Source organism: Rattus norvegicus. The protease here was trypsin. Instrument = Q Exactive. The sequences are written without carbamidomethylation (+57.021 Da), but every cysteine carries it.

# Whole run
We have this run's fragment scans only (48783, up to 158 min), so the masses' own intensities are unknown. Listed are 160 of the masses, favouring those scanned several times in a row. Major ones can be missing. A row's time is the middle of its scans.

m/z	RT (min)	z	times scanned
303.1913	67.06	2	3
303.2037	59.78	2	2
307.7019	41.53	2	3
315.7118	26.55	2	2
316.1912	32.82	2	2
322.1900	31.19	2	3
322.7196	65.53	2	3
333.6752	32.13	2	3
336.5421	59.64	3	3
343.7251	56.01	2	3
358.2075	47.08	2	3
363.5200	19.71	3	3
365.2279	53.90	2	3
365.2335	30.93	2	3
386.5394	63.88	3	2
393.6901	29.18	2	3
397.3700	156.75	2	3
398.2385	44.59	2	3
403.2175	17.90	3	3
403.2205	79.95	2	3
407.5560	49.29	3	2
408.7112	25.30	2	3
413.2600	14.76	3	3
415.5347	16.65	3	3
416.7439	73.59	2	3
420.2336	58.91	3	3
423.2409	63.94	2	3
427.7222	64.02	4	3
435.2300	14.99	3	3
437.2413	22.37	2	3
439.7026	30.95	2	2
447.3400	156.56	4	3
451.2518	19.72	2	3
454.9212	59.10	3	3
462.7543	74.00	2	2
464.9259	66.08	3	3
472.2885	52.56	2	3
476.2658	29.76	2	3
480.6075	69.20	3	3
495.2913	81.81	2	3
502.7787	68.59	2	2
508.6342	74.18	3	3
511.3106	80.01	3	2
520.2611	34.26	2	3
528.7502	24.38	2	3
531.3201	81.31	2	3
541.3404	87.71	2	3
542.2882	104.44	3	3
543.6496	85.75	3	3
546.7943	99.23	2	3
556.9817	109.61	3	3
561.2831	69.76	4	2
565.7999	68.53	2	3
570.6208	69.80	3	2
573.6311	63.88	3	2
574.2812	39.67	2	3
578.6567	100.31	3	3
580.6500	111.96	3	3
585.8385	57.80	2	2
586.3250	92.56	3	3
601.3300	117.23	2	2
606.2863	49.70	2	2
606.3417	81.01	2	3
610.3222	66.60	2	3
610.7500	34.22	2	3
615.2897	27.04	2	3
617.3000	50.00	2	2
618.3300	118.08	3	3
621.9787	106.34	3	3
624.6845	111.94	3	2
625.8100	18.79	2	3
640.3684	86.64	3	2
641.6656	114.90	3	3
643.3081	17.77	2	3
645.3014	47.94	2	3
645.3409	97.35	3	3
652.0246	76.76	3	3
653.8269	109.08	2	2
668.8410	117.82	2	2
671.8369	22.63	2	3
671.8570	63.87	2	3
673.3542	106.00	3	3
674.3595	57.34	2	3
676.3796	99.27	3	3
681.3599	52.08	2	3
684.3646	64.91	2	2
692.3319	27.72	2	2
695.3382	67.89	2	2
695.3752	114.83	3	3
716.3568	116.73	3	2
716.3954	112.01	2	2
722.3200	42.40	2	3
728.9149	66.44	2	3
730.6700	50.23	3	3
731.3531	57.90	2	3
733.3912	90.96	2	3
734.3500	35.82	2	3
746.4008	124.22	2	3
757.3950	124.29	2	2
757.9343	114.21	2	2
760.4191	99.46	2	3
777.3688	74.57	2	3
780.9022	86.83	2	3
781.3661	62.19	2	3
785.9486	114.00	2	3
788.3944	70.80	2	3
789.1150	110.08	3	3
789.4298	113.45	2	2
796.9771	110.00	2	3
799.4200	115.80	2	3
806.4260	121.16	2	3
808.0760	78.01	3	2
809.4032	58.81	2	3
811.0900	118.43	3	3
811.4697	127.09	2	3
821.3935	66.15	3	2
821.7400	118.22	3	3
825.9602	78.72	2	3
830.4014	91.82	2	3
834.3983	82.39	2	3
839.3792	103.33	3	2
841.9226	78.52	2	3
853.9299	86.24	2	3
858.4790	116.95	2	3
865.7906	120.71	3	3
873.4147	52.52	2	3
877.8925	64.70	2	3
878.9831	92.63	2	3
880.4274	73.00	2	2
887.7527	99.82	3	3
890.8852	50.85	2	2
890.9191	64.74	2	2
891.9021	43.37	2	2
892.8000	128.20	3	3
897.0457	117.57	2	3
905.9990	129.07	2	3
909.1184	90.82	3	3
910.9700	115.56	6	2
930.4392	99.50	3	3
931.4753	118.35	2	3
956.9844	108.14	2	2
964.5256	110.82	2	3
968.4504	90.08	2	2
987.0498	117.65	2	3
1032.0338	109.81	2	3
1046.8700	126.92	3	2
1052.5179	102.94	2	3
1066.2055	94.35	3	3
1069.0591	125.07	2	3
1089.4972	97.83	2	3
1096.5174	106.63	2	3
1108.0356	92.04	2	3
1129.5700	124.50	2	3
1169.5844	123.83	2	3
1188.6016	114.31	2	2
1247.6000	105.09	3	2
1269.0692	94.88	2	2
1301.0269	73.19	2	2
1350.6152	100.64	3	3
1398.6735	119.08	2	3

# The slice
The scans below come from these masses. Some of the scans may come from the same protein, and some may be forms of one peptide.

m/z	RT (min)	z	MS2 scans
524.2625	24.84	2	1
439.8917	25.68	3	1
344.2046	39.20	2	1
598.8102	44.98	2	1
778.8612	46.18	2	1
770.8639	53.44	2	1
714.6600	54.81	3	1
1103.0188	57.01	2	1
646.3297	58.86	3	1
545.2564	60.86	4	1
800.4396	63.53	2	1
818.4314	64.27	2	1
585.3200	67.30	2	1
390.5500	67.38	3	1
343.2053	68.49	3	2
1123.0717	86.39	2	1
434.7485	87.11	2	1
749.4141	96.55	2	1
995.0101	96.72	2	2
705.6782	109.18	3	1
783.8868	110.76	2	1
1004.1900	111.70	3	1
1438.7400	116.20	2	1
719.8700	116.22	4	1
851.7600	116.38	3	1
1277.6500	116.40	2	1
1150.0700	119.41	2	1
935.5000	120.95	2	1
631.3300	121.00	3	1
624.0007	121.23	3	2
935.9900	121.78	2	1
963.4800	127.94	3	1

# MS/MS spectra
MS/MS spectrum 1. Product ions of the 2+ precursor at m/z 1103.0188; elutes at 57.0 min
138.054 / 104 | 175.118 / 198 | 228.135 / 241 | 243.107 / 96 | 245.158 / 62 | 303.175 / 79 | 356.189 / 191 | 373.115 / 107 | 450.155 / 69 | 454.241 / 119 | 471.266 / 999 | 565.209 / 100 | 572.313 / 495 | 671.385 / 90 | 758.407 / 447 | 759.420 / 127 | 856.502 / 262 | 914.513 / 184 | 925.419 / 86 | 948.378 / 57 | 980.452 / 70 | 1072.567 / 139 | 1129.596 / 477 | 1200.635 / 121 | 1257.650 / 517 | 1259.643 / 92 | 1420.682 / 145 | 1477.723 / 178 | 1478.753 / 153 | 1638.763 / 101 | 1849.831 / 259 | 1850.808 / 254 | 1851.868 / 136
Match: LNQPDCGYGAGGTGVSVTPAQR
P(correct): 99%
Assignments: {"y1": 175.118, "b2": 228.135, "NQ internal": 243.107, "y2": 303.175, "b3": 356.189, "PDC internal": 373.115, "y4-NH3": 454.241, "y4": 471.266, "y5": 572.313, "y6": 671.385, "y7": 758.407, "y9": 914.513, "y19^2+": 925.419, "b8": 948.378, "y20-H2O^2+": 980.452, "y11": 1072.567, "y12": 1129.596, "y13": 1200.635, "y14": 1257.650, "y16": 1477.723, "y19": 1849.831}

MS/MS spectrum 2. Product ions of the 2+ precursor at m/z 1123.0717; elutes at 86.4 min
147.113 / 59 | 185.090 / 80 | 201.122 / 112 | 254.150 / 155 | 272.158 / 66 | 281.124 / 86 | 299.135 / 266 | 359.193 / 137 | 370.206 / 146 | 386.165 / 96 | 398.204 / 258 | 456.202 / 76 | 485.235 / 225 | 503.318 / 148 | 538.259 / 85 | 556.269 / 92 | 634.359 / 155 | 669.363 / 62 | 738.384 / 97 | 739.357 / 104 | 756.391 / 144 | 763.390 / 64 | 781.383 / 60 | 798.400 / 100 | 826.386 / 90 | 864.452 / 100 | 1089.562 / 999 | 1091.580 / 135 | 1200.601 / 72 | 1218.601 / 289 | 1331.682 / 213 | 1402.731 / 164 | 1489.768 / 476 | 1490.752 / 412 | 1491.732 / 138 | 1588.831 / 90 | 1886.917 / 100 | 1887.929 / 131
Match: ASISPSNVSALEPQTEMGSIVK
P(correct): 99%
Assignments: {"y1": 147.113, "SP internal": 185.090, "SI internal": 201.122, "b3-H2O": 254.150, "b3": 272.158, "PSN-H2O internal": 281.124, "PSN internal": 299.135, "b4": 359.193, "SPSN internal": 386.165, "PSNV internal": 398.204, "PSNVS internal": 485.235, "y5": 503.318, "PSNVSA internal": 556.269, "y6": 634.359, "b8-H2O": 738.384, "b8-NH3": 739.357, "b8": 756.391, "y7": 763.390, "b9-NH3": 826.386, "y8": 864.452, "y10": 1089.562, "y11-H2O": 1200.601, "y11": 1218.601, "y12": 1331.682, "y13": 1402.731, "y14": 1489.768, "y15": 1588.831, "b19": 1886.917, "b19 isotope": 1887.929}

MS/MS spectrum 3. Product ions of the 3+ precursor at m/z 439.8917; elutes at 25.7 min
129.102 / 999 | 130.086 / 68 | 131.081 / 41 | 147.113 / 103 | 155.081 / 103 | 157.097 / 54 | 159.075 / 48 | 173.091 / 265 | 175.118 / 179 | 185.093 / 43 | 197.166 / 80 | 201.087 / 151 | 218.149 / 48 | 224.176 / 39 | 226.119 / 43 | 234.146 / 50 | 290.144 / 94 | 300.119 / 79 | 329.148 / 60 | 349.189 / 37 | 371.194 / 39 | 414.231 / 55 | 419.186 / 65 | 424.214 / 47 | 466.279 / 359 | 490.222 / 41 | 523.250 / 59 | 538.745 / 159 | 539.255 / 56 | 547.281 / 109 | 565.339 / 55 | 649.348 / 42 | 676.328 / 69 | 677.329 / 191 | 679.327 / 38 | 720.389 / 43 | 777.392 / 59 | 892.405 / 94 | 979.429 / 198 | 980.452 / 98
Match: KLPSDTEKEDR
P(correct): 99%
Assignments: {"y1": 175.118, "b2-H2O": 224.176, "y2": 290.144, "PSD internal": 300.119, "y3": 419.186, "y8^2+": 490.222, "y9^2+": 538.745, "y4": 547.281, "y5": 676.328, "y7": 892.405, "y8": 979.429}

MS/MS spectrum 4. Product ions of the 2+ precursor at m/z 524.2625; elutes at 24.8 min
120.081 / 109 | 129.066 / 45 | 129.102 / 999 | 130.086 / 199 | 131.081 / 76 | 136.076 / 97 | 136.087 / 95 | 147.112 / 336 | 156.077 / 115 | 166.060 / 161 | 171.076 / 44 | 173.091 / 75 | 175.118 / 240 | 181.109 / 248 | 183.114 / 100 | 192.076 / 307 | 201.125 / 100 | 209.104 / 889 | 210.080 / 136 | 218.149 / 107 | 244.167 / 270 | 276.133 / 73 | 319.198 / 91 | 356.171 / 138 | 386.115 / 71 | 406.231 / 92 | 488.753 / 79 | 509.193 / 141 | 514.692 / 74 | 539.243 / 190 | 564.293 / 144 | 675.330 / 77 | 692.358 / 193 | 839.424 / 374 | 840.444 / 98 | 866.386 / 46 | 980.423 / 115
Match: AHFQSASTAK
P(correct): 99%
Assignments: {"immonium F": 120.081, "y1-H2O": 129.102, "y1-NH3": 130.086, "y1": 147.112, "TA internal": 173.091, "a2": 181.109, "y2-NH3": 201.125, "b2": 209.104, "y2": 218.149, "FQ internal": 276.133, "y3": 319.198, "b3": 356.171, "y4": 406.231, "y9^2+": 488.753, "y6": 564.293, "y7-NH3": 675.330, "y7": 692.358, "y8": 839.424}

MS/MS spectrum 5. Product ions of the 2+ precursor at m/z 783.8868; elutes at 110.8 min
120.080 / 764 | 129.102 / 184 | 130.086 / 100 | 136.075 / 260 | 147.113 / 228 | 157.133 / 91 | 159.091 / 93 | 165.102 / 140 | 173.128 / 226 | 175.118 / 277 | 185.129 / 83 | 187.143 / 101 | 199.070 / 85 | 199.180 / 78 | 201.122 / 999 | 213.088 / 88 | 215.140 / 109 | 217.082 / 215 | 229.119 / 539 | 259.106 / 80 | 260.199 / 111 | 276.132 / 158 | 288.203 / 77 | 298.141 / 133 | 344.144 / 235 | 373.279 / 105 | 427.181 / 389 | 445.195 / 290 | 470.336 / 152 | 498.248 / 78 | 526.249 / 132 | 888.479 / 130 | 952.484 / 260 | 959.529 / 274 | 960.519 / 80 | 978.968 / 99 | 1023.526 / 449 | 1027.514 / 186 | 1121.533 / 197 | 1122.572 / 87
Match: DLDTVASDM(ox)MVLLK
P(correct): 50%
Also possible: DLDTVASDMM(ox)VLLK 45%
The peaks do not settle the modification site.
Assignments for the first candidate: {"y1-H2O": 129.102, "y1-NH3": 130.086, "y1": 147.113, "DT-H2O internal": 199.070, "a2": 201.122, "DT internal": 217.082, "b2": 229.119, "y2": 260.199, "b3": 344.144, "y3": 373.279, "b4-H2O": 427.181, "b4": 445.195, "b5-H2O": 526.249, "y8": 952.484, "y9-CH4SO": 959.529, "y9": 1023.526, "y10": 1122.572}

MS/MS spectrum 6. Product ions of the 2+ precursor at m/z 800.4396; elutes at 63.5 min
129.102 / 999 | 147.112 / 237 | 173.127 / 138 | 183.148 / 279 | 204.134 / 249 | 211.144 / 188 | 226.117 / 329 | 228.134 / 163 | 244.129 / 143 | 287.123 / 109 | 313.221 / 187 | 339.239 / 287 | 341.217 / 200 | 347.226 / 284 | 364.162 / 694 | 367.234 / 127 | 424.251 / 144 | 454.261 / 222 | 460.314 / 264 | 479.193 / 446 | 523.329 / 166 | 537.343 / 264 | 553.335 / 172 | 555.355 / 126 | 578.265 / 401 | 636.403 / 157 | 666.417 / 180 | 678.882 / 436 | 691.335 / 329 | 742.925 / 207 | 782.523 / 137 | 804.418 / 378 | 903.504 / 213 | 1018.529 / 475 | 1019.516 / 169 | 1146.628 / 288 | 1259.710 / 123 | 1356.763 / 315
Match: DKPLKDVIIVDCGK
P(correct): 99%
Assignments: {"y1-H2O": 129.102, "y1": 147.112, "PL-CO internal": 183.148, "y2": 204.134, "PL internal": 211.144, "b2-H2O": 226.117, "b2": 244.129, "KPL internal": 339.239, "y3": 364.162, "b4": 454.261, "y4": 479.193, "PLKDV internal": 553.335, "y5": 578.265, "PLKDVI internal": 666.417, "y12^2+": 678.882, "y6": 691.335, "y13^2+": 742.925, "y7": 804.418, "y8": 903.504, "y9": 1018.529, "y10": 1146.628, "y11": 1259.710, "y12": 1356.763}

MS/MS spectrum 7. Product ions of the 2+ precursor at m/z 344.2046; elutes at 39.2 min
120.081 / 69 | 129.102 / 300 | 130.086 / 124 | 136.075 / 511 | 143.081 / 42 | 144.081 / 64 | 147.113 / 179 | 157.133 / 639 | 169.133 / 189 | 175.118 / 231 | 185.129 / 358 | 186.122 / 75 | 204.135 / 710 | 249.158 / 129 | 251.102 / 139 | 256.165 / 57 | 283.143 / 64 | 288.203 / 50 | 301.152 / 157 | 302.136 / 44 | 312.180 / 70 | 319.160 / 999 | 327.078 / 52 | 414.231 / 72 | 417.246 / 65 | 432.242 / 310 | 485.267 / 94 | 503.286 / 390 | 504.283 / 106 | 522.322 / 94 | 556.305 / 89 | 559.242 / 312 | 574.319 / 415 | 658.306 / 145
Match: LAALN(deam)GK
P(correct): 99%
Assignments: {"y1-H2O": 129.102, "y1-NH3": 130.086, "AA internal": 143.081, "y1": 147.113, "a2": 157.133, "b2": 185.129, "y2-H2O": 186.122, "y2": 204.135, "b3": 256.165, "y3-H2O": 301.152, "y3-NH3": 302.136, "y3": 319.160, "y4": 432.242, "y5": 503.286, "y6": 574.319}

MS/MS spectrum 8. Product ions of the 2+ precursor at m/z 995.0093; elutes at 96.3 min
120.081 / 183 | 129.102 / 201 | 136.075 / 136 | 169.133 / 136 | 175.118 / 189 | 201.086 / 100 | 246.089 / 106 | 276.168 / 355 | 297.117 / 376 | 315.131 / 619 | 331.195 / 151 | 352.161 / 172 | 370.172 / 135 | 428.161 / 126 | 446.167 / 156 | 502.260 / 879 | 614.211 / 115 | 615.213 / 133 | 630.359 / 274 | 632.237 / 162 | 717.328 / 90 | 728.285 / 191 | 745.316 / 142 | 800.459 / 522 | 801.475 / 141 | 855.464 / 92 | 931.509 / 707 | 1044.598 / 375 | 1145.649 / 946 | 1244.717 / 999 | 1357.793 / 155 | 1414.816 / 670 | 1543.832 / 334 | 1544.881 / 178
Match: EANMEGIVTIMGLKPETR
P(correct): 99%
Assignments: {"y1": 175.118, "b2": 201.086, "NM internal": 246.089, "y2": 276.168, "b3-H2O": 297.117, "b3": 315.131, "b4-H2O": 428.161, "b4": 446.167, "y4": 502.260, "b6-NH3": 615.213, "y5": 630.359, "b6": 632.237, "a7": 717.328, "b7-NH3": 728.285, "b7": 745.316, "y7": 800.459, "y8": 931.509, "y9": 1044.598, "y10": 1145.649, "y11": 1244.717, "y12": 1357.793, "y13": 1414.816, "y14": 1543.832}

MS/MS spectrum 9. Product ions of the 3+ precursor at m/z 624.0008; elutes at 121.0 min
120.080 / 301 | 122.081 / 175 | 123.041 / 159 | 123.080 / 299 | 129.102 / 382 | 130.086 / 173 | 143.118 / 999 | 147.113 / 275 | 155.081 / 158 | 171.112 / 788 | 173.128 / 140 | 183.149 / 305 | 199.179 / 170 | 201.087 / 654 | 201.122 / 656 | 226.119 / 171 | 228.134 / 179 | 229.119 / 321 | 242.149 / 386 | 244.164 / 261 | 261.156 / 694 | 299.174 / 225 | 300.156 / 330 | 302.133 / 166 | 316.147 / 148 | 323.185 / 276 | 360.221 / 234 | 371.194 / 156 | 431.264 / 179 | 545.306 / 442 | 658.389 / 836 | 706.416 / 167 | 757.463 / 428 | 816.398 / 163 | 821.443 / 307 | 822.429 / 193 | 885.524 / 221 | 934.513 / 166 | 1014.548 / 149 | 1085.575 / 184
Match: GLAEVSDIAEQVLNAVNK
P(correct): 99%
Assignments: {"y1-H2O": 129.102, "y1-NH3": 130.086, "a2": 143.118, "y1": 147.113, "b2": 171.112, "AE internal": 201.087, "EV-CO internal": 201.122, "QV internal": 228.134, "EV internal": 229.119, "b3": 242.149, "y2": 261.156, "LNA internal": 299.174, "AEV internal": 300.156, "VSD internal": 302.133, "y3": 360.221, "b4": 371.194, "y4": 431.264, "y5": 545.306, "y6": 658.389, "y7": 757.463, "y8": 885.524, "y9": 1014.548, "y10": 1085.575}

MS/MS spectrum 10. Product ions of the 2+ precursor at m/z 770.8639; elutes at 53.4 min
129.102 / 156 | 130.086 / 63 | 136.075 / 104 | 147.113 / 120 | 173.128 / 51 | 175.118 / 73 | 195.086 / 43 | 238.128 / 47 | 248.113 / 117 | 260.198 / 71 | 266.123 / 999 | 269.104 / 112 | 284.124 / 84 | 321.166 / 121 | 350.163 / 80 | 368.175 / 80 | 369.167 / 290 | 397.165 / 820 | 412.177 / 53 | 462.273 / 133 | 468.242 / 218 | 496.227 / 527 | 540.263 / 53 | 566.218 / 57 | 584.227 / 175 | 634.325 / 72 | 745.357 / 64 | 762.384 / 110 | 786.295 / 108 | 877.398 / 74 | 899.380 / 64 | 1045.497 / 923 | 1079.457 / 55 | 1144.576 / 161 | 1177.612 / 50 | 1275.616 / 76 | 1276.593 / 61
Match: AGHMVPADQGDMALK
P(correct): 99%
Assignments: {"y1-H2O": 129.102, "y1-NH3": 130.086, "y1": 147.113, "GH internal": 195.086, "a3": 238.128, "b3-H2O": 248.113, "y2": 260.198, "b3": 266.123, "PAD internal": 284.124, "HMV internal": 368.175, "a4": 369.167, "b4": 397.165, "y4": 462.273, "a5": 468.242, "b5": 496.227, "PADQGD internal": 584.227, "y6": 634.325, "y7-NH3": 745.357, "y7": 762.384, "y8": 877.398, "y10": 1045.497, "b11": 1079.457, "y11": 1144.576, "y12": 1275.616}

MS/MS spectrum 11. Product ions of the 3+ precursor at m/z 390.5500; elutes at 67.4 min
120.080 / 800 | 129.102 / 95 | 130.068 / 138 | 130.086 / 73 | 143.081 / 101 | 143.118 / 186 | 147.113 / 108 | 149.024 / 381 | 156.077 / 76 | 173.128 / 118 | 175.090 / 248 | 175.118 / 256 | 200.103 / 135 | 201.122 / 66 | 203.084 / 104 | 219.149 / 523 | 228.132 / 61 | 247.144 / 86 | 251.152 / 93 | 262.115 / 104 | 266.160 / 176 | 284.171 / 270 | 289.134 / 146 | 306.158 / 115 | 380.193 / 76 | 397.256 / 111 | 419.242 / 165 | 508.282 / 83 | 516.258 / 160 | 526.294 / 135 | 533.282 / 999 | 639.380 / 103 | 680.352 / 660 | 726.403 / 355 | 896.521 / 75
Match: MAAGISLELHK
P(correct): 99%
Assignments: {"y1-H2O": 129.102, "y1-NH3": 130.086, "y1": 147.113, "a2": 175.090, "AAG internal": 200.103, "b2": 203.084, "y2-H2O": 266.160, "y2": 284.171, "ELH internal": 380.193, "y3": 397.256, "y4-H2O": 508.282, "y4": 526.294, "y5": 639.380, "y6": 726.403, "y8": 896.521}

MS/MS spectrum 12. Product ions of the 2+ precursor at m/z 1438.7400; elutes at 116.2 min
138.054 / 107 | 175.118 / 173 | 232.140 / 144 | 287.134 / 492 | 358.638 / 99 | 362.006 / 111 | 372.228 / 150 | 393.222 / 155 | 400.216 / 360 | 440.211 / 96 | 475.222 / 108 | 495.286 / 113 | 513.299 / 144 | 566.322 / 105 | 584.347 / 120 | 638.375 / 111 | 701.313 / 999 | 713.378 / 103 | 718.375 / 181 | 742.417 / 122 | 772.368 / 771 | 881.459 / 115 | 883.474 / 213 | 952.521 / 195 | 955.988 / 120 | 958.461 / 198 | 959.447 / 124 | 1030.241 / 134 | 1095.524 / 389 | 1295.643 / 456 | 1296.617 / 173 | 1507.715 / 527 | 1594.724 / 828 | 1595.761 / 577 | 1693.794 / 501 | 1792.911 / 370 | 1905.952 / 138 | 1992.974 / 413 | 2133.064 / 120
Match: TANLLAEGLSLVVSPDSIHSVAPENEGR isolated at M+1
P(correct): 99%
Assignments: {"y1": 175.118, "y2": 232.140, "b3": 287.134, "b4": 400.216, "y4": 475.222, "b5-H2O": 495.286, "b5": 513.299, "b6-H2O": 566.322, "b6": 584.347, "y6": 701.313, "b7": 713.378, "y7": 772.368, "b9": 883.474, "b10-H2O": 952.521, "y9": 958.461, "y10": 1095.524, "y12": 1295.643, "y14": 1507.715, "y15": 1594.724, "y16": 1693.794, "y17": 1792.911, "y18": 1905.952, "y19": 1992.974}

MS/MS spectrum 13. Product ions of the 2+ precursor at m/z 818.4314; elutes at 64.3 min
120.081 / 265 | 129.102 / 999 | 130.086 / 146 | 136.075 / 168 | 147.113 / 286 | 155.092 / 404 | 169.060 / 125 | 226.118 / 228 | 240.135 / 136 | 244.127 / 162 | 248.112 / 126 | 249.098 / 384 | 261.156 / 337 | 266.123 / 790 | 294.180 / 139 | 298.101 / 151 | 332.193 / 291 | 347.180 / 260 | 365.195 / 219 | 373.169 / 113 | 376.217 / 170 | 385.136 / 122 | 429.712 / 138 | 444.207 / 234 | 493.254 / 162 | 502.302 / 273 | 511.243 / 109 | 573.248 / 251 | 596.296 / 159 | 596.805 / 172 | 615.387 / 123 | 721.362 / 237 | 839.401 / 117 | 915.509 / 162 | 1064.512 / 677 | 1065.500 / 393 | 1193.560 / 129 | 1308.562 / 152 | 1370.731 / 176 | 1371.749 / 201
Match: HQVQIDHYLGLANK
P(correct): 99%
Assignments: {"y1-H2O": 129.102, "y1-NH3": 130.086, "immonium Y": 136.075, "y1": 147.113, "y2-NH3": 244.127, "b2-H2O": 248.112, "b2-NH3": 249.098, "y2": 261.156, "b2": 266.123, "y3": 332.193, "b3-H2O": 347.180, "b3": 365.195, "b7^2+": 429.712, "b4": 493.254, "y5": 502.302, "b8^2+": 511.243, "b10^2+": 596.296, "y6": 615.387, "b6": 721.362, "y8": 915.509, "y12": 1370.731}

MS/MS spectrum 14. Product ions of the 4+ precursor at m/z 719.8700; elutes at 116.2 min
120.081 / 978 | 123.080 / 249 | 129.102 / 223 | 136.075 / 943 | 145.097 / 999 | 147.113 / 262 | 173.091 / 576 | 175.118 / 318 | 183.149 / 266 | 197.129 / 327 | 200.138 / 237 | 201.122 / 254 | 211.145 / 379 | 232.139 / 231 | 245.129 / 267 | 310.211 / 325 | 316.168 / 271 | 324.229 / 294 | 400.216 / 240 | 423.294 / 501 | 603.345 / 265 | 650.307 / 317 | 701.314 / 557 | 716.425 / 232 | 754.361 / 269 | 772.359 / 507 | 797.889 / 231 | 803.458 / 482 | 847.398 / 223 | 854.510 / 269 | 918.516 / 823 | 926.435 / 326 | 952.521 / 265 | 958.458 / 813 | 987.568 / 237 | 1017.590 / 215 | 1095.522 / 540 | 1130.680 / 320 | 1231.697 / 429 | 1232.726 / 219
Match: TANLLAEGLSLVVSPDSIHSVAPENEGR isolated at M+1
P(correct): 85%
Assignments: {"a2": 145.097, "b2": 173.091, "y1": 175.118, "y2": 232.139, "b4": 400.216, "y6": 701.314, "y14^2+": 754.361, "y7": 772.359, "y15^2+": 797.889, "y16^2+": 847.398, "b10-H2O": 952.521, "y9": 958.458, "y10": 1095.522}

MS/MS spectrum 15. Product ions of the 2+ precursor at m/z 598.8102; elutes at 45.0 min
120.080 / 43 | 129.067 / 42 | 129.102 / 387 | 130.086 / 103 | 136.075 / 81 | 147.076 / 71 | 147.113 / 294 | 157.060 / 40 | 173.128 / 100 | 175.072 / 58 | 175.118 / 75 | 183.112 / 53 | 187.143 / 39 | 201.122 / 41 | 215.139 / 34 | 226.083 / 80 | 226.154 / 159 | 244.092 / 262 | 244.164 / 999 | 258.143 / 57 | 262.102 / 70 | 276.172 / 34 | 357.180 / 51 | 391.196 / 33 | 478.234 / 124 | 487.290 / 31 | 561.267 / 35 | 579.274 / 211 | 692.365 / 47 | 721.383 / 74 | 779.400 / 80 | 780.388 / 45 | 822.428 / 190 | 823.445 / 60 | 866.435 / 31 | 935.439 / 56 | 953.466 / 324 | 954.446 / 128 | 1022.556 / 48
Match: SSSITSFKDPK
P(correct): 99%
Assignments: {"immonium F": 120.080, "y1-H2O": 129.102, "y1-NH3": 130.086, "a2": 147.076, "y1": 147.113, "b2-H2O": 157.060, "SI-CO internal": 173.128, "b2": 175.072, "SI-H2O internal": 183.112, "IT-CO internal": 187.143, "SI internal": 201.122, "IT internal": 215.139, "y2-H2O": 226.154, "b3-H2O": 244.092, "y2": 244.164, "b3": 262.102, "FK internal": 276.172, "b4-H2O": 357.180, "FKD internal": 391.196, "y4": 487.290, "y6": 721.383, "y7": 822.428, "b9-H2O": 935.439, "b9": 953.466, "y9": 1022.556}

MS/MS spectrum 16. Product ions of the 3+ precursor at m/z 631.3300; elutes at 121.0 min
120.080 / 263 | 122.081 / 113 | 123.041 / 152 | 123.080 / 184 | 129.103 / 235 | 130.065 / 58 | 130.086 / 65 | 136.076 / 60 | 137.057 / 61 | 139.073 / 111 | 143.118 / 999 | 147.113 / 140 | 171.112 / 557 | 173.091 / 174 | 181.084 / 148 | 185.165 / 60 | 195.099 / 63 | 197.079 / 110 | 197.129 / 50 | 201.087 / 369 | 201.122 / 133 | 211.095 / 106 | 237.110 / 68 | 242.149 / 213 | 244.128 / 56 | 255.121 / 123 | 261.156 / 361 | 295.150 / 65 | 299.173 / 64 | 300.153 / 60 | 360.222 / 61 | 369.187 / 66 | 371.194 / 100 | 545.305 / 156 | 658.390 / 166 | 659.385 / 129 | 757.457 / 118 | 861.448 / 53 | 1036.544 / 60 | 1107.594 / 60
Against scan 9, the neutral mass is about 21.99 Da heavier. Recurring here: that scan's b3, b4, y1, y2, y3, y5, y6 and y7. Shifted by that mass: that scan's y9 to 1036.544.
Match: GLAEVSDIAEQVLNAVNK + a sodium ion in place of a proton (+21.982 Da) (site open)
P(correct): 90%
Assignments: {"y1-H2O": 129.103, "y1-NH3": 130.086, "a2": 143.118, "y1": 147.113, "b2": 171.112, "AE-CO internal": 173.091, "AE internal": 201.087, "b3": 242.149, "y2-NH3": 244.128, "y2": 261.156, "LNA internal": 299.173, "y3": 360.222, "b4": 371.194, "y5": 545.305, "y6": 658.390, "y7": 757.457, "y16^2+": 861.448, "y9": 1036.544, "y10": 1107.594}

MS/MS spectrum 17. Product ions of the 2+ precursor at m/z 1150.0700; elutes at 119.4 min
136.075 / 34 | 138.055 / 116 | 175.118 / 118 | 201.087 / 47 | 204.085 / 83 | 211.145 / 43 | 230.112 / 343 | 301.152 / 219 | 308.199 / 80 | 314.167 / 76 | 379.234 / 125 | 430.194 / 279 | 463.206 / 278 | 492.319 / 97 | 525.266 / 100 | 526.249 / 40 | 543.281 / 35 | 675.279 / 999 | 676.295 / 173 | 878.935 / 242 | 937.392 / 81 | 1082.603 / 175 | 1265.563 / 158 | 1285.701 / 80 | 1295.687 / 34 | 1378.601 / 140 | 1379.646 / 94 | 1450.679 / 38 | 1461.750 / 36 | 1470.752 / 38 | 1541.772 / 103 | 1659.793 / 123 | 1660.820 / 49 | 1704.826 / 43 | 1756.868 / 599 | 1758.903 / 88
Match: TQAELPPLALSQLFDPDACGR
P(correct): 99%
Assignments: {"y1": 175.118, "AE internal": 201.087, "LP internal": 211.145, "b2": 230.112, "b3": 301.152, "PPLA internal": 379.234, "b4": 430.194, "y4": 463.206, "PPLAL internal": 492.319, "b5-H2O": 525.266, "b5-NH3": 526.249, "b5": 543.281, "y6": 675.279, "y16^2+": 878.935, "y8": 937.392, "y11": 1265.563, "y15": 1659.793, "y16": 1756.868}

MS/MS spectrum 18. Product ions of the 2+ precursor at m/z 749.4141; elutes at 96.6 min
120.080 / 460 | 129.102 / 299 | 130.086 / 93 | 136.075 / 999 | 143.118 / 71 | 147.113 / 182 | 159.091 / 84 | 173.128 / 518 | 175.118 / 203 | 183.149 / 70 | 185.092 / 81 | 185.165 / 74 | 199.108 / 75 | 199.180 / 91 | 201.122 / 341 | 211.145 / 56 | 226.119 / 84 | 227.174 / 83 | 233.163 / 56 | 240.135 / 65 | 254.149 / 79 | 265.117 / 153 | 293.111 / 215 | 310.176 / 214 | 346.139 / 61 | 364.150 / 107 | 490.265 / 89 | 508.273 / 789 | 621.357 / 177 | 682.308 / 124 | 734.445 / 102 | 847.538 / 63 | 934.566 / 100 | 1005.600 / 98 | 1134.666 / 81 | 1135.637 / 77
Match: SLYEASLLLPTYK
P(correct): 99%
Assignments: {"y1-H2O": 129.102, "y1-NH3": 130.086, "immonium Y": 136.075, "y1": 147.113, "a2": 173.128, "LP-CO internal": 183.149, "PT internal": 199.108, "LL-CO internal": 199.180, "b2": 201.122, "LP internal": 211.145, "LL internal": 227.174, "TY internal": 265.117, "YE internal": 293.111, "y2": 310.176, "YEA-H2O internal": 346.139, "YEA internal": 364.150, "y4-H2O": 490.265, "y4": 508.273, "y5": 621.357, "y6": 734.445, "y7": 847.538, "y8": 934.566, "y9": 1005.600}

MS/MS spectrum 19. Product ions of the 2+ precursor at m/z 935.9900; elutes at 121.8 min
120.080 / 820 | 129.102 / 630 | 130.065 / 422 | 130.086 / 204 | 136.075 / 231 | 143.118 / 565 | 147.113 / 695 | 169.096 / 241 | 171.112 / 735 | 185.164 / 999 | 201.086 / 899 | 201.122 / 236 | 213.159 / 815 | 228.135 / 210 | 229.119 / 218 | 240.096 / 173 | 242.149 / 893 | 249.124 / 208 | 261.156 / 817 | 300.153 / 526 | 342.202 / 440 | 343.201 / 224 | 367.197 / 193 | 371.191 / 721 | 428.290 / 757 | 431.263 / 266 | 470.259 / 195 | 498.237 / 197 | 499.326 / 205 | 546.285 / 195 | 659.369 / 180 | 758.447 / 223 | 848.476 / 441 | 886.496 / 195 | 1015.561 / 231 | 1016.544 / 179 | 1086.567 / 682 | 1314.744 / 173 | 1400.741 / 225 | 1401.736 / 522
Against scan 9, the neutral mass is about 0.98 Da heavier. The peaks in common include scan 9's b2, b3, b4, y1, y2 and y4. Moved by the same mass: scan 9's y5 to 546.285, y6 to 659.369, y7 to 758.447, y8 to 886.496, y10 to 1086.567.
Match: GLAEVSDIAEQVLN(deam)AVNK
P(correct): 98%
Assignments: {"y1-H2O": 129.102, "y1-NH3": 130.086, "a2": 143.118, "y1": 147.113, "b2": 171.112, "VL-CO internal": 185.164, "AE internal": 201.086, "EV-CO internal": 201.122, "VL internal": 213.159, "QV internal": 228.135, "EV internal": 229.119, "b3": 242.149, "y2": 261.156, "AEV internal": 300.153, "y3-NH3": 343.201, "b4": 371.191, "y4": 431.263, "b5": 470.259, "y5": 546.285, "y6": 659.369, "y7": 758.447, "y8": 886.496, "y10": 1086.567, "y13": 1401.736}

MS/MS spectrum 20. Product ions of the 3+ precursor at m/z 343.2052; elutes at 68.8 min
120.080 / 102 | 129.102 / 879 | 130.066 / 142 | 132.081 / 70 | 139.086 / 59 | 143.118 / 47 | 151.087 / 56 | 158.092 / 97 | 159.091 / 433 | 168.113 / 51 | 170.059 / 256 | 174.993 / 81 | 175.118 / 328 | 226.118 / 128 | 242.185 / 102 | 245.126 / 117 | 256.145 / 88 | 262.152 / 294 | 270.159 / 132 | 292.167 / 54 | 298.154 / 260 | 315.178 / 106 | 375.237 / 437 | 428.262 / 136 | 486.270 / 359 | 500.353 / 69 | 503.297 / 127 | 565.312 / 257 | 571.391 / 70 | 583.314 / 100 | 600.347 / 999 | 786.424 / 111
Match: LKWPQLSR
P(correct): 99%
Assignments: {"y1-NH3": 158.092, "immonium W": 159.091, "y1": 175.118, "PQ internal": 226.118, "b2": 242.185, "y2-NH3": 245.126, "y2": 262.152, "y5-NH3^2+": 292.167, "y3": 375.237, "b3": 428.262, "y4-NH3": 486.270, "y4": 503.297, "y5-NH3": 583.314, "y5": 600.347, "y6": 786.424}

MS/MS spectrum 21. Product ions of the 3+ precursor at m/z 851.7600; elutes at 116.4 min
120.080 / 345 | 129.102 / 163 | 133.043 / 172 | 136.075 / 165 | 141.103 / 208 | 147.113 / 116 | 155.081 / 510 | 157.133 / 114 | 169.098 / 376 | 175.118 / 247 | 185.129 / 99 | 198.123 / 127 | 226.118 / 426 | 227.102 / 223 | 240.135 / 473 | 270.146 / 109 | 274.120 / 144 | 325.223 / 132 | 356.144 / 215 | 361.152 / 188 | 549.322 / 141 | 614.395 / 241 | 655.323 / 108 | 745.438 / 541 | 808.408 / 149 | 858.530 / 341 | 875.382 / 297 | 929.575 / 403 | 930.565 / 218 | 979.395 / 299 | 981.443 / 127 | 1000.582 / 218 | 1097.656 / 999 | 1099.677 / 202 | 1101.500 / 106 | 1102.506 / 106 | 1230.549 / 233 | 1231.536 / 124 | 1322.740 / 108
Match: LAGTGLCSDPEEPGAPAAIMVNLLR isolated at M+1
P(correct): 90%
Assignments: {"immonium C(cam)": 133.043, "AP-CO internal": 141.103, "PG internal": 155.081, "a2": 157.133, "AP internal": 169.098, "y1": 175.118, "b2": 185.129, "PGA internal": 226.118, "PE internal": 227.102, "APA internal": 240.135, "LC internal": 274.120, "PEE internal": 356.144, "LCS internal": 361.152, "y10^2+": 549.322, "y5": 614.395, "b7-H2O": 655.323, "y6": 745.438, "y7": 858.530, "b9": 875.382, "y8": 929.575, "y9": 1000.582, "y10": 1097.656, "b11": 1101.500, "b11 isotope": 1102.506, "b12": 1230.549, "y13": 1322.740}

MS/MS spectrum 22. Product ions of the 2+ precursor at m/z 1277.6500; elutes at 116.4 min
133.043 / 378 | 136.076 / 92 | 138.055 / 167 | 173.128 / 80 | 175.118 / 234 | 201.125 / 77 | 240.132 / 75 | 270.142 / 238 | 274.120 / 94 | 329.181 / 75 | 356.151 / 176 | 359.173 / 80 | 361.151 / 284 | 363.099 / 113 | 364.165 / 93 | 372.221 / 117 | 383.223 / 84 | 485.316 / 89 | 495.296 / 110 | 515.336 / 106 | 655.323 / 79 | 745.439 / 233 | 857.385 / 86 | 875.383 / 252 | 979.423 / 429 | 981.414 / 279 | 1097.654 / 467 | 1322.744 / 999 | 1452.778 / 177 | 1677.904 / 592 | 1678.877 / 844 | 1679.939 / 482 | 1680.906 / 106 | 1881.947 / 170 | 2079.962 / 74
Match: LAGTGLCSDPEEPGAPAAIMVNLLR isolated at M+2
P(correct): 90%
Assignments: {"immonium C(cam)": 133.043, "y1": 175.118, "GTGL internal": 329.181, "LCS internal": 361.151, "CSD internal": 363.099, "b6-H2O": 495.296, "y4": 515.336, "b7-H2O": 655.323, "y6": 745.439, "b9-H2O": 857.385, "b9": 875.383, "y10": 1097.654, "y13": 1322.744, "y16": 1677.904}

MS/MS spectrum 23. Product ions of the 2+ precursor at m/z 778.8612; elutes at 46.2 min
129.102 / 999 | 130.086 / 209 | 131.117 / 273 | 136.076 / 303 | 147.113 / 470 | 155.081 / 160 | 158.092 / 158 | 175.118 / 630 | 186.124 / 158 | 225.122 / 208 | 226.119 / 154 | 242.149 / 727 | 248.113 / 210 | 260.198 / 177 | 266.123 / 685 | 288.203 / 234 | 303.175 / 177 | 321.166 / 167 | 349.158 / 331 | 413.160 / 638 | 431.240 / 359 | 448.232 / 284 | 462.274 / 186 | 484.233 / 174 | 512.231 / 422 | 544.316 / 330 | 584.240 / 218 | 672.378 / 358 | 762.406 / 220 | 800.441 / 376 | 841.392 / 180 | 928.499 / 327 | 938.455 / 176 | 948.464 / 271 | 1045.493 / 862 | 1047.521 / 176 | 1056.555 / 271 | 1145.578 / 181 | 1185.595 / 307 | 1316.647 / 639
Compared with scan 10, the neutral mass is about 15.99 Da heavier. Recurring here: scan 10's b3, y1, y2, y4 and y10. Moved by the same mass: that scan's b4 to 413.160, b5 to 512.231.
Match: AGHM(ox)VPADQGDMALK
P(correct): 99%
Assignments: {"y1-H2O": 129.102, "y1-NH3": 130.086, "y1": 147.113, "b3-H2O": 248.113, "y2": 260.198, "b3": 266.123, "b4": 413.160, "b5-CH4SO": 448.232, "y4": 462.274, "a5": 484.233, "b5": 512.231, "y9": 948.464, "y10": 1045.493}
Probably co-isolated: LQMEQQQQLQQR/2 at m/z 779.39, with y1 175.118, b2 242.149, y3 431.240, y4 544.316, y5 672.378, y6 800.441, y7 928.499, y8 1056.555, y9 1185.595

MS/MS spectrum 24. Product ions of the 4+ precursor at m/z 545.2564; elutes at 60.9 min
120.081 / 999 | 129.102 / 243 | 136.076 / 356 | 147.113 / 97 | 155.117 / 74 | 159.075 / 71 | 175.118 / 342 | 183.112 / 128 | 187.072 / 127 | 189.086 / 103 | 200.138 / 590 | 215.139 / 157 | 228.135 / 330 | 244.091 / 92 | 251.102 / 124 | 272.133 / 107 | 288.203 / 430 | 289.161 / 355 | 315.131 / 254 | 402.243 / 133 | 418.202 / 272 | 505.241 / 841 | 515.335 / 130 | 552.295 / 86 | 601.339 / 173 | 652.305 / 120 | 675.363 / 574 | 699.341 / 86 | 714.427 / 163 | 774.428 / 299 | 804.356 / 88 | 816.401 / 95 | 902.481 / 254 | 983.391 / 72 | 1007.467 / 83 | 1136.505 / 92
Match: NIYPKDEVHVSDEFSENR
P(correct): 90%
Assignments: {"immonium F": 120.081, "immonium Y": 136.076, "y1": 175.118, "a2": 200.138, "b2": 228.135, "EN internal": 244.091, "y2-NH3": 272.133, "y2": 289.161, "y3": 418.202, "y4": 505.241, "y5": 652.305, "b12^2+": 699.341, "y8": 983.391}

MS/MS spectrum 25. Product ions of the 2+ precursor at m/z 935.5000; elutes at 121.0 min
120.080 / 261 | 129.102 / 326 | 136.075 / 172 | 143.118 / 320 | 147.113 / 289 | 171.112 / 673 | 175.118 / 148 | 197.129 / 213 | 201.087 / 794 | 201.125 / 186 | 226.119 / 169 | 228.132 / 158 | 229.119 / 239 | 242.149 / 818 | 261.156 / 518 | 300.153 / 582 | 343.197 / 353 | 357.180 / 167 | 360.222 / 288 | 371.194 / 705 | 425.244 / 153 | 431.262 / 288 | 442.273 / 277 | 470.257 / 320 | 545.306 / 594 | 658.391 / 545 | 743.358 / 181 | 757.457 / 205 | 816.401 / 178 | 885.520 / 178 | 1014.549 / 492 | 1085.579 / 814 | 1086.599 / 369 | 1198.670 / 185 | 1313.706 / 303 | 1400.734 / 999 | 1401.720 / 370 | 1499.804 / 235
The same neutral mass as scan 9, in a different charge state and at about the same time. Shared peaks include that scan's y3, y4, y5, y6, y7, y8, y9 and y10.
Match: GLAEVSDIAEQVLNAVNK
P(correct): 99%
Assignments: {"y1-H2O": 129.102, "a2": 143.118, "y1": 147.113, "b2": 171.112, "AE internal": 201.087, "EV-CO internal": 201.125, "QV internal": 228.132, "EV internal": 229.119, "b3": 242.149, "y2": 261.156, "AEV internal": 300.153, "y3-NH3": 343.197, "EQV internal": 357.180, "y3": 360.222, "b4": 371.194, "y4": 431.262, "b5": 470.257, "y5": 545.306, "y6": 658.391, "y7": 757.457, "y8": 885.520, "y9": 1014.549, "y10": 1085.579, "y11": 1198.670, "y12": 1313.706, "y13": 1400.734, "y14": 1499.804}

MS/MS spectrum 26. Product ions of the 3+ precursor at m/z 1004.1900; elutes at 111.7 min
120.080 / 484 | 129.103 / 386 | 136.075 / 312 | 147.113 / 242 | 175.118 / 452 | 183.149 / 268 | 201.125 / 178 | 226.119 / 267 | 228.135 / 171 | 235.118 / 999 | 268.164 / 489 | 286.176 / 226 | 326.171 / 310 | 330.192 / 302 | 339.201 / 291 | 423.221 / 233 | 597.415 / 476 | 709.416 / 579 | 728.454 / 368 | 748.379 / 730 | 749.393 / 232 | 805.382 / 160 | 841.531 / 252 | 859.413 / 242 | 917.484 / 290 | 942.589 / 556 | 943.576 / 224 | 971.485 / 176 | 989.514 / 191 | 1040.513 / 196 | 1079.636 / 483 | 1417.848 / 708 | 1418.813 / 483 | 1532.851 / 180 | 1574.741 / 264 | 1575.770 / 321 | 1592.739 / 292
Match: HPLDEVNLASCQLDPAGLHTLMPVLLR isolated at M+1
P(correct): 90%
Assignments: {"y1": 175.118, "PAG internal": 226.119, "NL internal": 228.135, "b2": 235.118, "PLD internal": 326.171, "b3-H2O": 330.192, "PAGL internal": 339.201, "y5": 597.415, "y13^2+": 709.416, "y6": 728.454, "b7": 805.382, "y7": 841.531, "y8": 942.589, "b9-H2O": 971.485, "b9": 989.514, "y9": 1079.636, "y13": 1417.848, "y14": 1532.851, "b14-H2O": 1574.741, "b14": 1592.739}

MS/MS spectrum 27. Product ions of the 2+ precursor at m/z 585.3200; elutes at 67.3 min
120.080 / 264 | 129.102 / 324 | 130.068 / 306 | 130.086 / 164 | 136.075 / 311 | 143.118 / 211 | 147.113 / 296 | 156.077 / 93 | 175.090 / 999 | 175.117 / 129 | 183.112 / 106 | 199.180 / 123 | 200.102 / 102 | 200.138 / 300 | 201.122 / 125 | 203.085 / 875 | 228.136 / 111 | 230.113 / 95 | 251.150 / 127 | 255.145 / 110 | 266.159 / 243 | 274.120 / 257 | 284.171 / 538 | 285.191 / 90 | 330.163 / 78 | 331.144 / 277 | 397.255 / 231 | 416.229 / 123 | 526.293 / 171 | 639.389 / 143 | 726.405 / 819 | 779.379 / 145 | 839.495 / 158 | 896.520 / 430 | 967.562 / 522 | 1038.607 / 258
The same neutral mass as scan 11, in a different charge state and at about the same time. The peaks in common include scan 11's b2, y1, y2, y3, y4, y5, y6 and y8.
Match: MAAGISLELHK
P(correct): 99%
Assignments: {"y1-H2O": 129.102, "y1-NH3": 130.086, "y1": 147.113, "a2": 175.090, "IS-H2O internal": 183.112, "AAG internal": 200.102, "IS internal": 201.122, "b2": 203.085, "LH internal": 251.150, "y2-H2O": 266.159, "b3": 274.120, "y2": 284.171, "SLE internal": 330.163, "b4": 331.144, "y3": 397.255, "y4": 526.293, "y5": 639.389, "y6": 726.405, "y7": 839.495, "y8": 896.520, "y9": 967.562, "y10": 1038.607}

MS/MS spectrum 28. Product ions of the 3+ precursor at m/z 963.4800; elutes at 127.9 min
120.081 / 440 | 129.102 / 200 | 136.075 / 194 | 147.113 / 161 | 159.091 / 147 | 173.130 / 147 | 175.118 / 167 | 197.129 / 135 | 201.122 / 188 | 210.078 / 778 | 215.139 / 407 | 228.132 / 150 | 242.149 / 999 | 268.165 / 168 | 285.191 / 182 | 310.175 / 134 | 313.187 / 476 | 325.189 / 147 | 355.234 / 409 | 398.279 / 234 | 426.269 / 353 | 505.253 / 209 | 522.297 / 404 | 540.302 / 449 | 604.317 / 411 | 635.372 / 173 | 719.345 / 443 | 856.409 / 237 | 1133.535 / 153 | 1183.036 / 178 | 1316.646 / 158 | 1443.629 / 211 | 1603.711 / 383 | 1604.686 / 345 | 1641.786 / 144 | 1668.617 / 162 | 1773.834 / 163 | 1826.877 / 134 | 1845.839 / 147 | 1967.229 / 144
Match: AGLLAVSALTFAGLCYFNYHDVGICR
P(correct): 90%
Assignments: {"immonium F": 120.081, "immonium Y": 136.075, "y1": 175.118, "b3": 242.149, "b4": 355.234, "b5": 426.269, "y4": 505.253, "y5": 604.317, "y6": 719.345, "y7": 856.409, "y9": 1133.535, "y11": 1443.629}

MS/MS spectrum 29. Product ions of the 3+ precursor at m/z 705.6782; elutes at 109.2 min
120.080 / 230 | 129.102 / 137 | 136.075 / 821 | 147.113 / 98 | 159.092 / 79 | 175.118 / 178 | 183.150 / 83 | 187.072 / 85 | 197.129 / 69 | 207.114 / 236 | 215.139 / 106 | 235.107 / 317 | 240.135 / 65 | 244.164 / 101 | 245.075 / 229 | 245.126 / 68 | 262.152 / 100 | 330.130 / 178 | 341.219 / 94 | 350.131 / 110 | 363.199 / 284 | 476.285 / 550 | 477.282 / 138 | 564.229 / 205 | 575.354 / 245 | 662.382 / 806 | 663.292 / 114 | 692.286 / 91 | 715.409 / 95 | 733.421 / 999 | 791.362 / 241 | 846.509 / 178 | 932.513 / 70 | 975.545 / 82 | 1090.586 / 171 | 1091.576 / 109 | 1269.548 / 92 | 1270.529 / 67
Match: YAVDDVQYADEIASVLTSR
P(correct): 99%
Assignments: {"immonium Y": 136.075, "y1": 175.118, "AD internal": 187.072, "LT-H2O internal": 197.129, "a2": 207.114, "LT internal": 215.139, "b2": 235.107, "DE internal": 245.075, "y2-NH3": 245.126, "y2": 262.152, "VDD internal": 330.130, "y3": 363.199, "y4": 476.285, "b5": 564.229, "y5": 575.354, "y6": 662.382, "b6": 663.292, "y7-H2O": 715.409, "y7": 733.421, "b7": 791.362, "y8": 846.509, "y9": 975.545, "y10": 1090.586, "b11": 1269.548}

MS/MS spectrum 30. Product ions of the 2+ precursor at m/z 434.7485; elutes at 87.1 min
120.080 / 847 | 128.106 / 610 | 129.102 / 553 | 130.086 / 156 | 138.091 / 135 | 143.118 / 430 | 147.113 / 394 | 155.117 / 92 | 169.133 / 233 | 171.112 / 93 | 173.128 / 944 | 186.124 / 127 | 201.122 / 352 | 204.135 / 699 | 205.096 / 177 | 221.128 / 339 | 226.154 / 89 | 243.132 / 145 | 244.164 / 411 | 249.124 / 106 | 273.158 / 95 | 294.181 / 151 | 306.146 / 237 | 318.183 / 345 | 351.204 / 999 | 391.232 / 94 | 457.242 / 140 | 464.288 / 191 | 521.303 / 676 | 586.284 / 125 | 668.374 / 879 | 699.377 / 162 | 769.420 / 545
Match: VTFGLFGK
P(correct): 99%
Assignments: {"immonium F": 120.080, "y1-H2O": 129.102, "y1-NH3": 130.086, "GL-CO internal": 143.118, "y1": 147.113, "GL internal": 171.112, "a2": 173.128, "y2-H2O": 186.124, "b2": 201.122, "y2": 204.135, "FG internal": 205.096, "TF-CO internal": 221.128, "TF internal": 249.124, "TFG internal": 306.146, "FGL internal": 318.183, "y3": 351.204, "y4": 464.288, "y5": 521.303, "y6": 668.374, "y7": 769.420}

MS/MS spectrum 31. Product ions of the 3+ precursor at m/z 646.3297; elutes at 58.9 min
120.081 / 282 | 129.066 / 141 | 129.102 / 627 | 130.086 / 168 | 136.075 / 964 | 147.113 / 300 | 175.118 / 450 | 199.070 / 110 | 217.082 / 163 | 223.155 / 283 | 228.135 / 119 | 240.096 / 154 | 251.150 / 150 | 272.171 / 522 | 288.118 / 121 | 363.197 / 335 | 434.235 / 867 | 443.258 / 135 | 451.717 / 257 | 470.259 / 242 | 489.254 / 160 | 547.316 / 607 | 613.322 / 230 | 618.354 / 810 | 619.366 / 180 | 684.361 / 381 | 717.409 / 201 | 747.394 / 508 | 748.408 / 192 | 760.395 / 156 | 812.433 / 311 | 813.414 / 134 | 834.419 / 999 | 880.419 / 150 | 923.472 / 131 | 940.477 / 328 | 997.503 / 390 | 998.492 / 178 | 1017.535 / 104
Match: KLNQEAQQYSEALASTR
P(correct): 99%
Assignments: {"immonium Y": 136.075, "y1": 175.118, "SE-H2O internal": 199.070, "SE internal": 217.082, "LN internal": 228.135, "SEA internal": 288.118, "y3": 363.197, "y4": 434.235, "y5": 547.316, "b5": 613.322, "y6": 618.354, "b6": 684.361, "y7": 747.394, "b7": 812.433, "y8": 834.419, "b8": 940.477, "y9": 997.503}

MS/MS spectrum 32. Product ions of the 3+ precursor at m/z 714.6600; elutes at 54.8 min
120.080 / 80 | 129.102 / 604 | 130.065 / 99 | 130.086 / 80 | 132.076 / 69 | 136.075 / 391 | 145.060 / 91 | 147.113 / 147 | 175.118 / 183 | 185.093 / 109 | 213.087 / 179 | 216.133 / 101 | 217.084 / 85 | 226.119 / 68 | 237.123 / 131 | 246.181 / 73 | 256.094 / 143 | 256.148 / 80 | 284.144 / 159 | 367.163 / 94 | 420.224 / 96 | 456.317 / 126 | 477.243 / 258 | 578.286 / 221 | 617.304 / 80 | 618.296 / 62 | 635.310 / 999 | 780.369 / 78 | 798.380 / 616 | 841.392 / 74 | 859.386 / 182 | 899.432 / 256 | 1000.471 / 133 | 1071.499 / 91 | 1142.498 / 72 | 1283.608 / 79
Match: GSESSKPWPDATTYGTGSASR
P(correct): 99%
Assignments: {"immonium Y": 136.075, "b2": 145.060, "y1": 175.118, "PD-CO internal": 185.093, "PD internal": 213.087, "SK internal": 216.133, "SE internal": 217.084, "b3-H2O": 256.094, "y4": 420.224, "y5": 477.243, "y6": 578.286, "y7-H2O": 617.304, "y7-NH3": 618.296, "y7": 635.310, "y8-H2O": 780.369, "y8": 798.380, "b8-H2O": 841.392, "b8": 859.386, "y9": 899.432, "y10": 1000.471, "y11": 1071.499, "b11": 1142.498, "y13": 1283.608}

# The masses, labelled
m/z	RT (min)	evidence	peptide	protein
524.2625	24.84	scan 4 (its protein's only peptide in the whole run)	AHFQSASTAK	Arvcf (rests on one peptide)
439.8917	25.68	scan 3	KLPSDTEKEDR	Rtn4
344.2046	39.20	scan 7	LAALN(deam)GK	Ncam1
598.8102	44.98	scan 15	SSSITSFKDPK	Lcp1
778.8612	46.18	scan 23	AGHM(ox)VPADQGDMALK	Scpep1
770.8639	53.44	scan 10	AGHMVPADQGDMALK	Scpep1
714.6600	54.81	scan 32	GSESSKPWPDATTYGTGSASR	Thrap3
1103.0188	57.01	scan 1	LNQPDCGYGAGGTGVSVTPAQR	Nlrx1
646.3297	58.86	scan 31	KLNQEAQQYSEALASTR	Glipr2
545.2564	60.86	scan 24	NIYPKDEVHVSDEFSENR	Rtn4
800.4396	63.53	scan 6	DKPLKDVIIVDCGK	Ppib
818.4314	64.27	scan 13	HQVQIDHYLGLANK	Rtn4
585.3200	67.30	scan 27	MAAGISLELHK	Scpep1
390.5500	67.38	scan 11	MAAGISLELHK	Scpep1
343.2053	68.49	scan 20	LKWPQLSR	Scpep1
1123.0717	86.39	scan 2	ASISPSNVSALEPQTEMGSIVK	Rtn4
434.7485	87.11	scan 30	VTFGLFGK	Ppib
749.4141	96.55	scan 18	SLYEASLLLPTYK	Fat1
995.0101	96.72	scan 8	EANMEGIVTIMGLKPETR	Ncam1
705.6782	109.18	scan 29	YAVDDVQYADEIASVLTSR	Pepd
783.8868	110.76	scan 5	DLDTVASDM(ox)MVLLK (site uncertain)	Scpep1
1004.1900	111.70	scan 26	HPLDEVNLASCQLDPAGLHTLMPVLLR isolated at M+1	Nlrx1
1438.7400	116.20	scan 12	TANLLAEGLSLVVSPDSIHSVAPENEGR isolated at M+1	Tmem43
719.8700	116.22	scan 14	TANLLAEGLSLVVSPDSIHSVAPENEGR isolated at M+1	Tmem43
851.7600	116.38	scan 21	LAGTGLCSDPEEPGAPAAIMVNLLR isolated at M+1	Nlrx1
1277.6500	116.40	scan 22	LAGTGLCSDPEEPGAPAAIMVNLLR isolated at M+2	Nlrx1
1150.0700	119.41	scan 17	TQAELPPLALSQLFDPDACGR	Nlrx1
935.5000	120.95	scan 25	GLAEVSDIAEQVLNAVNK	Scpep1
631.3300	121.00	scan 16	GLAEVSDIAEQVLNAVNK + a sodium ion in place of a proton (+21.982 Da) (site open)	Scpep1
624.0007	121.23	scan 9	GLAEVSDIAEQVLNAVNK	Scpep1
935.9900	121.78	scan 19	GLAEVSDIAEQVLN(deam)AVNK	Scpep1
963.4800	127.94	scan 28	AGLLAVSALTFAGLCYFNYHDVGICR	Sdhd

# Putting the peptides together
- Scans 1, 17, 21, 22 and 26: 4 peptides of NLR family member X1 (Nlrx1, Q5FVQ8). These scans cover residues 135-155, 251-275, 324-345 and 723-749 of its 973 residues.
- Scans 2, 3, 13 and 24: 4 peptides of Reticulon-4 (Rtn4, Q9JK11). These scans cover residues 896-913, 919-940, 951-961 and 1129-1142 of its 1163 residues.
- Scans 5, 9, 10, 11, 16, 19, 20, 23, 25 and 27: 5 peptides of Retinoid-inducible serine carboxypeptidase (Scpep1, Q920A6). These scans cover residues 134-147, 172-182, 226-243, 386-393 and 429-443 of its 452 residues.
- Scans 6 and 30: 2 peptides of Peptidyl-prolyl cis-trans isomerase B (Ppib, P24368). These scans cover residues 60-67 and 191-204 of its 216 residues.
- Scans 7 and 8: 2 peptides of Neural cell adhesion molecule 1 (Ncam1, P13596). These scans cover residues 565-582 and 587-593 of its 858 residues.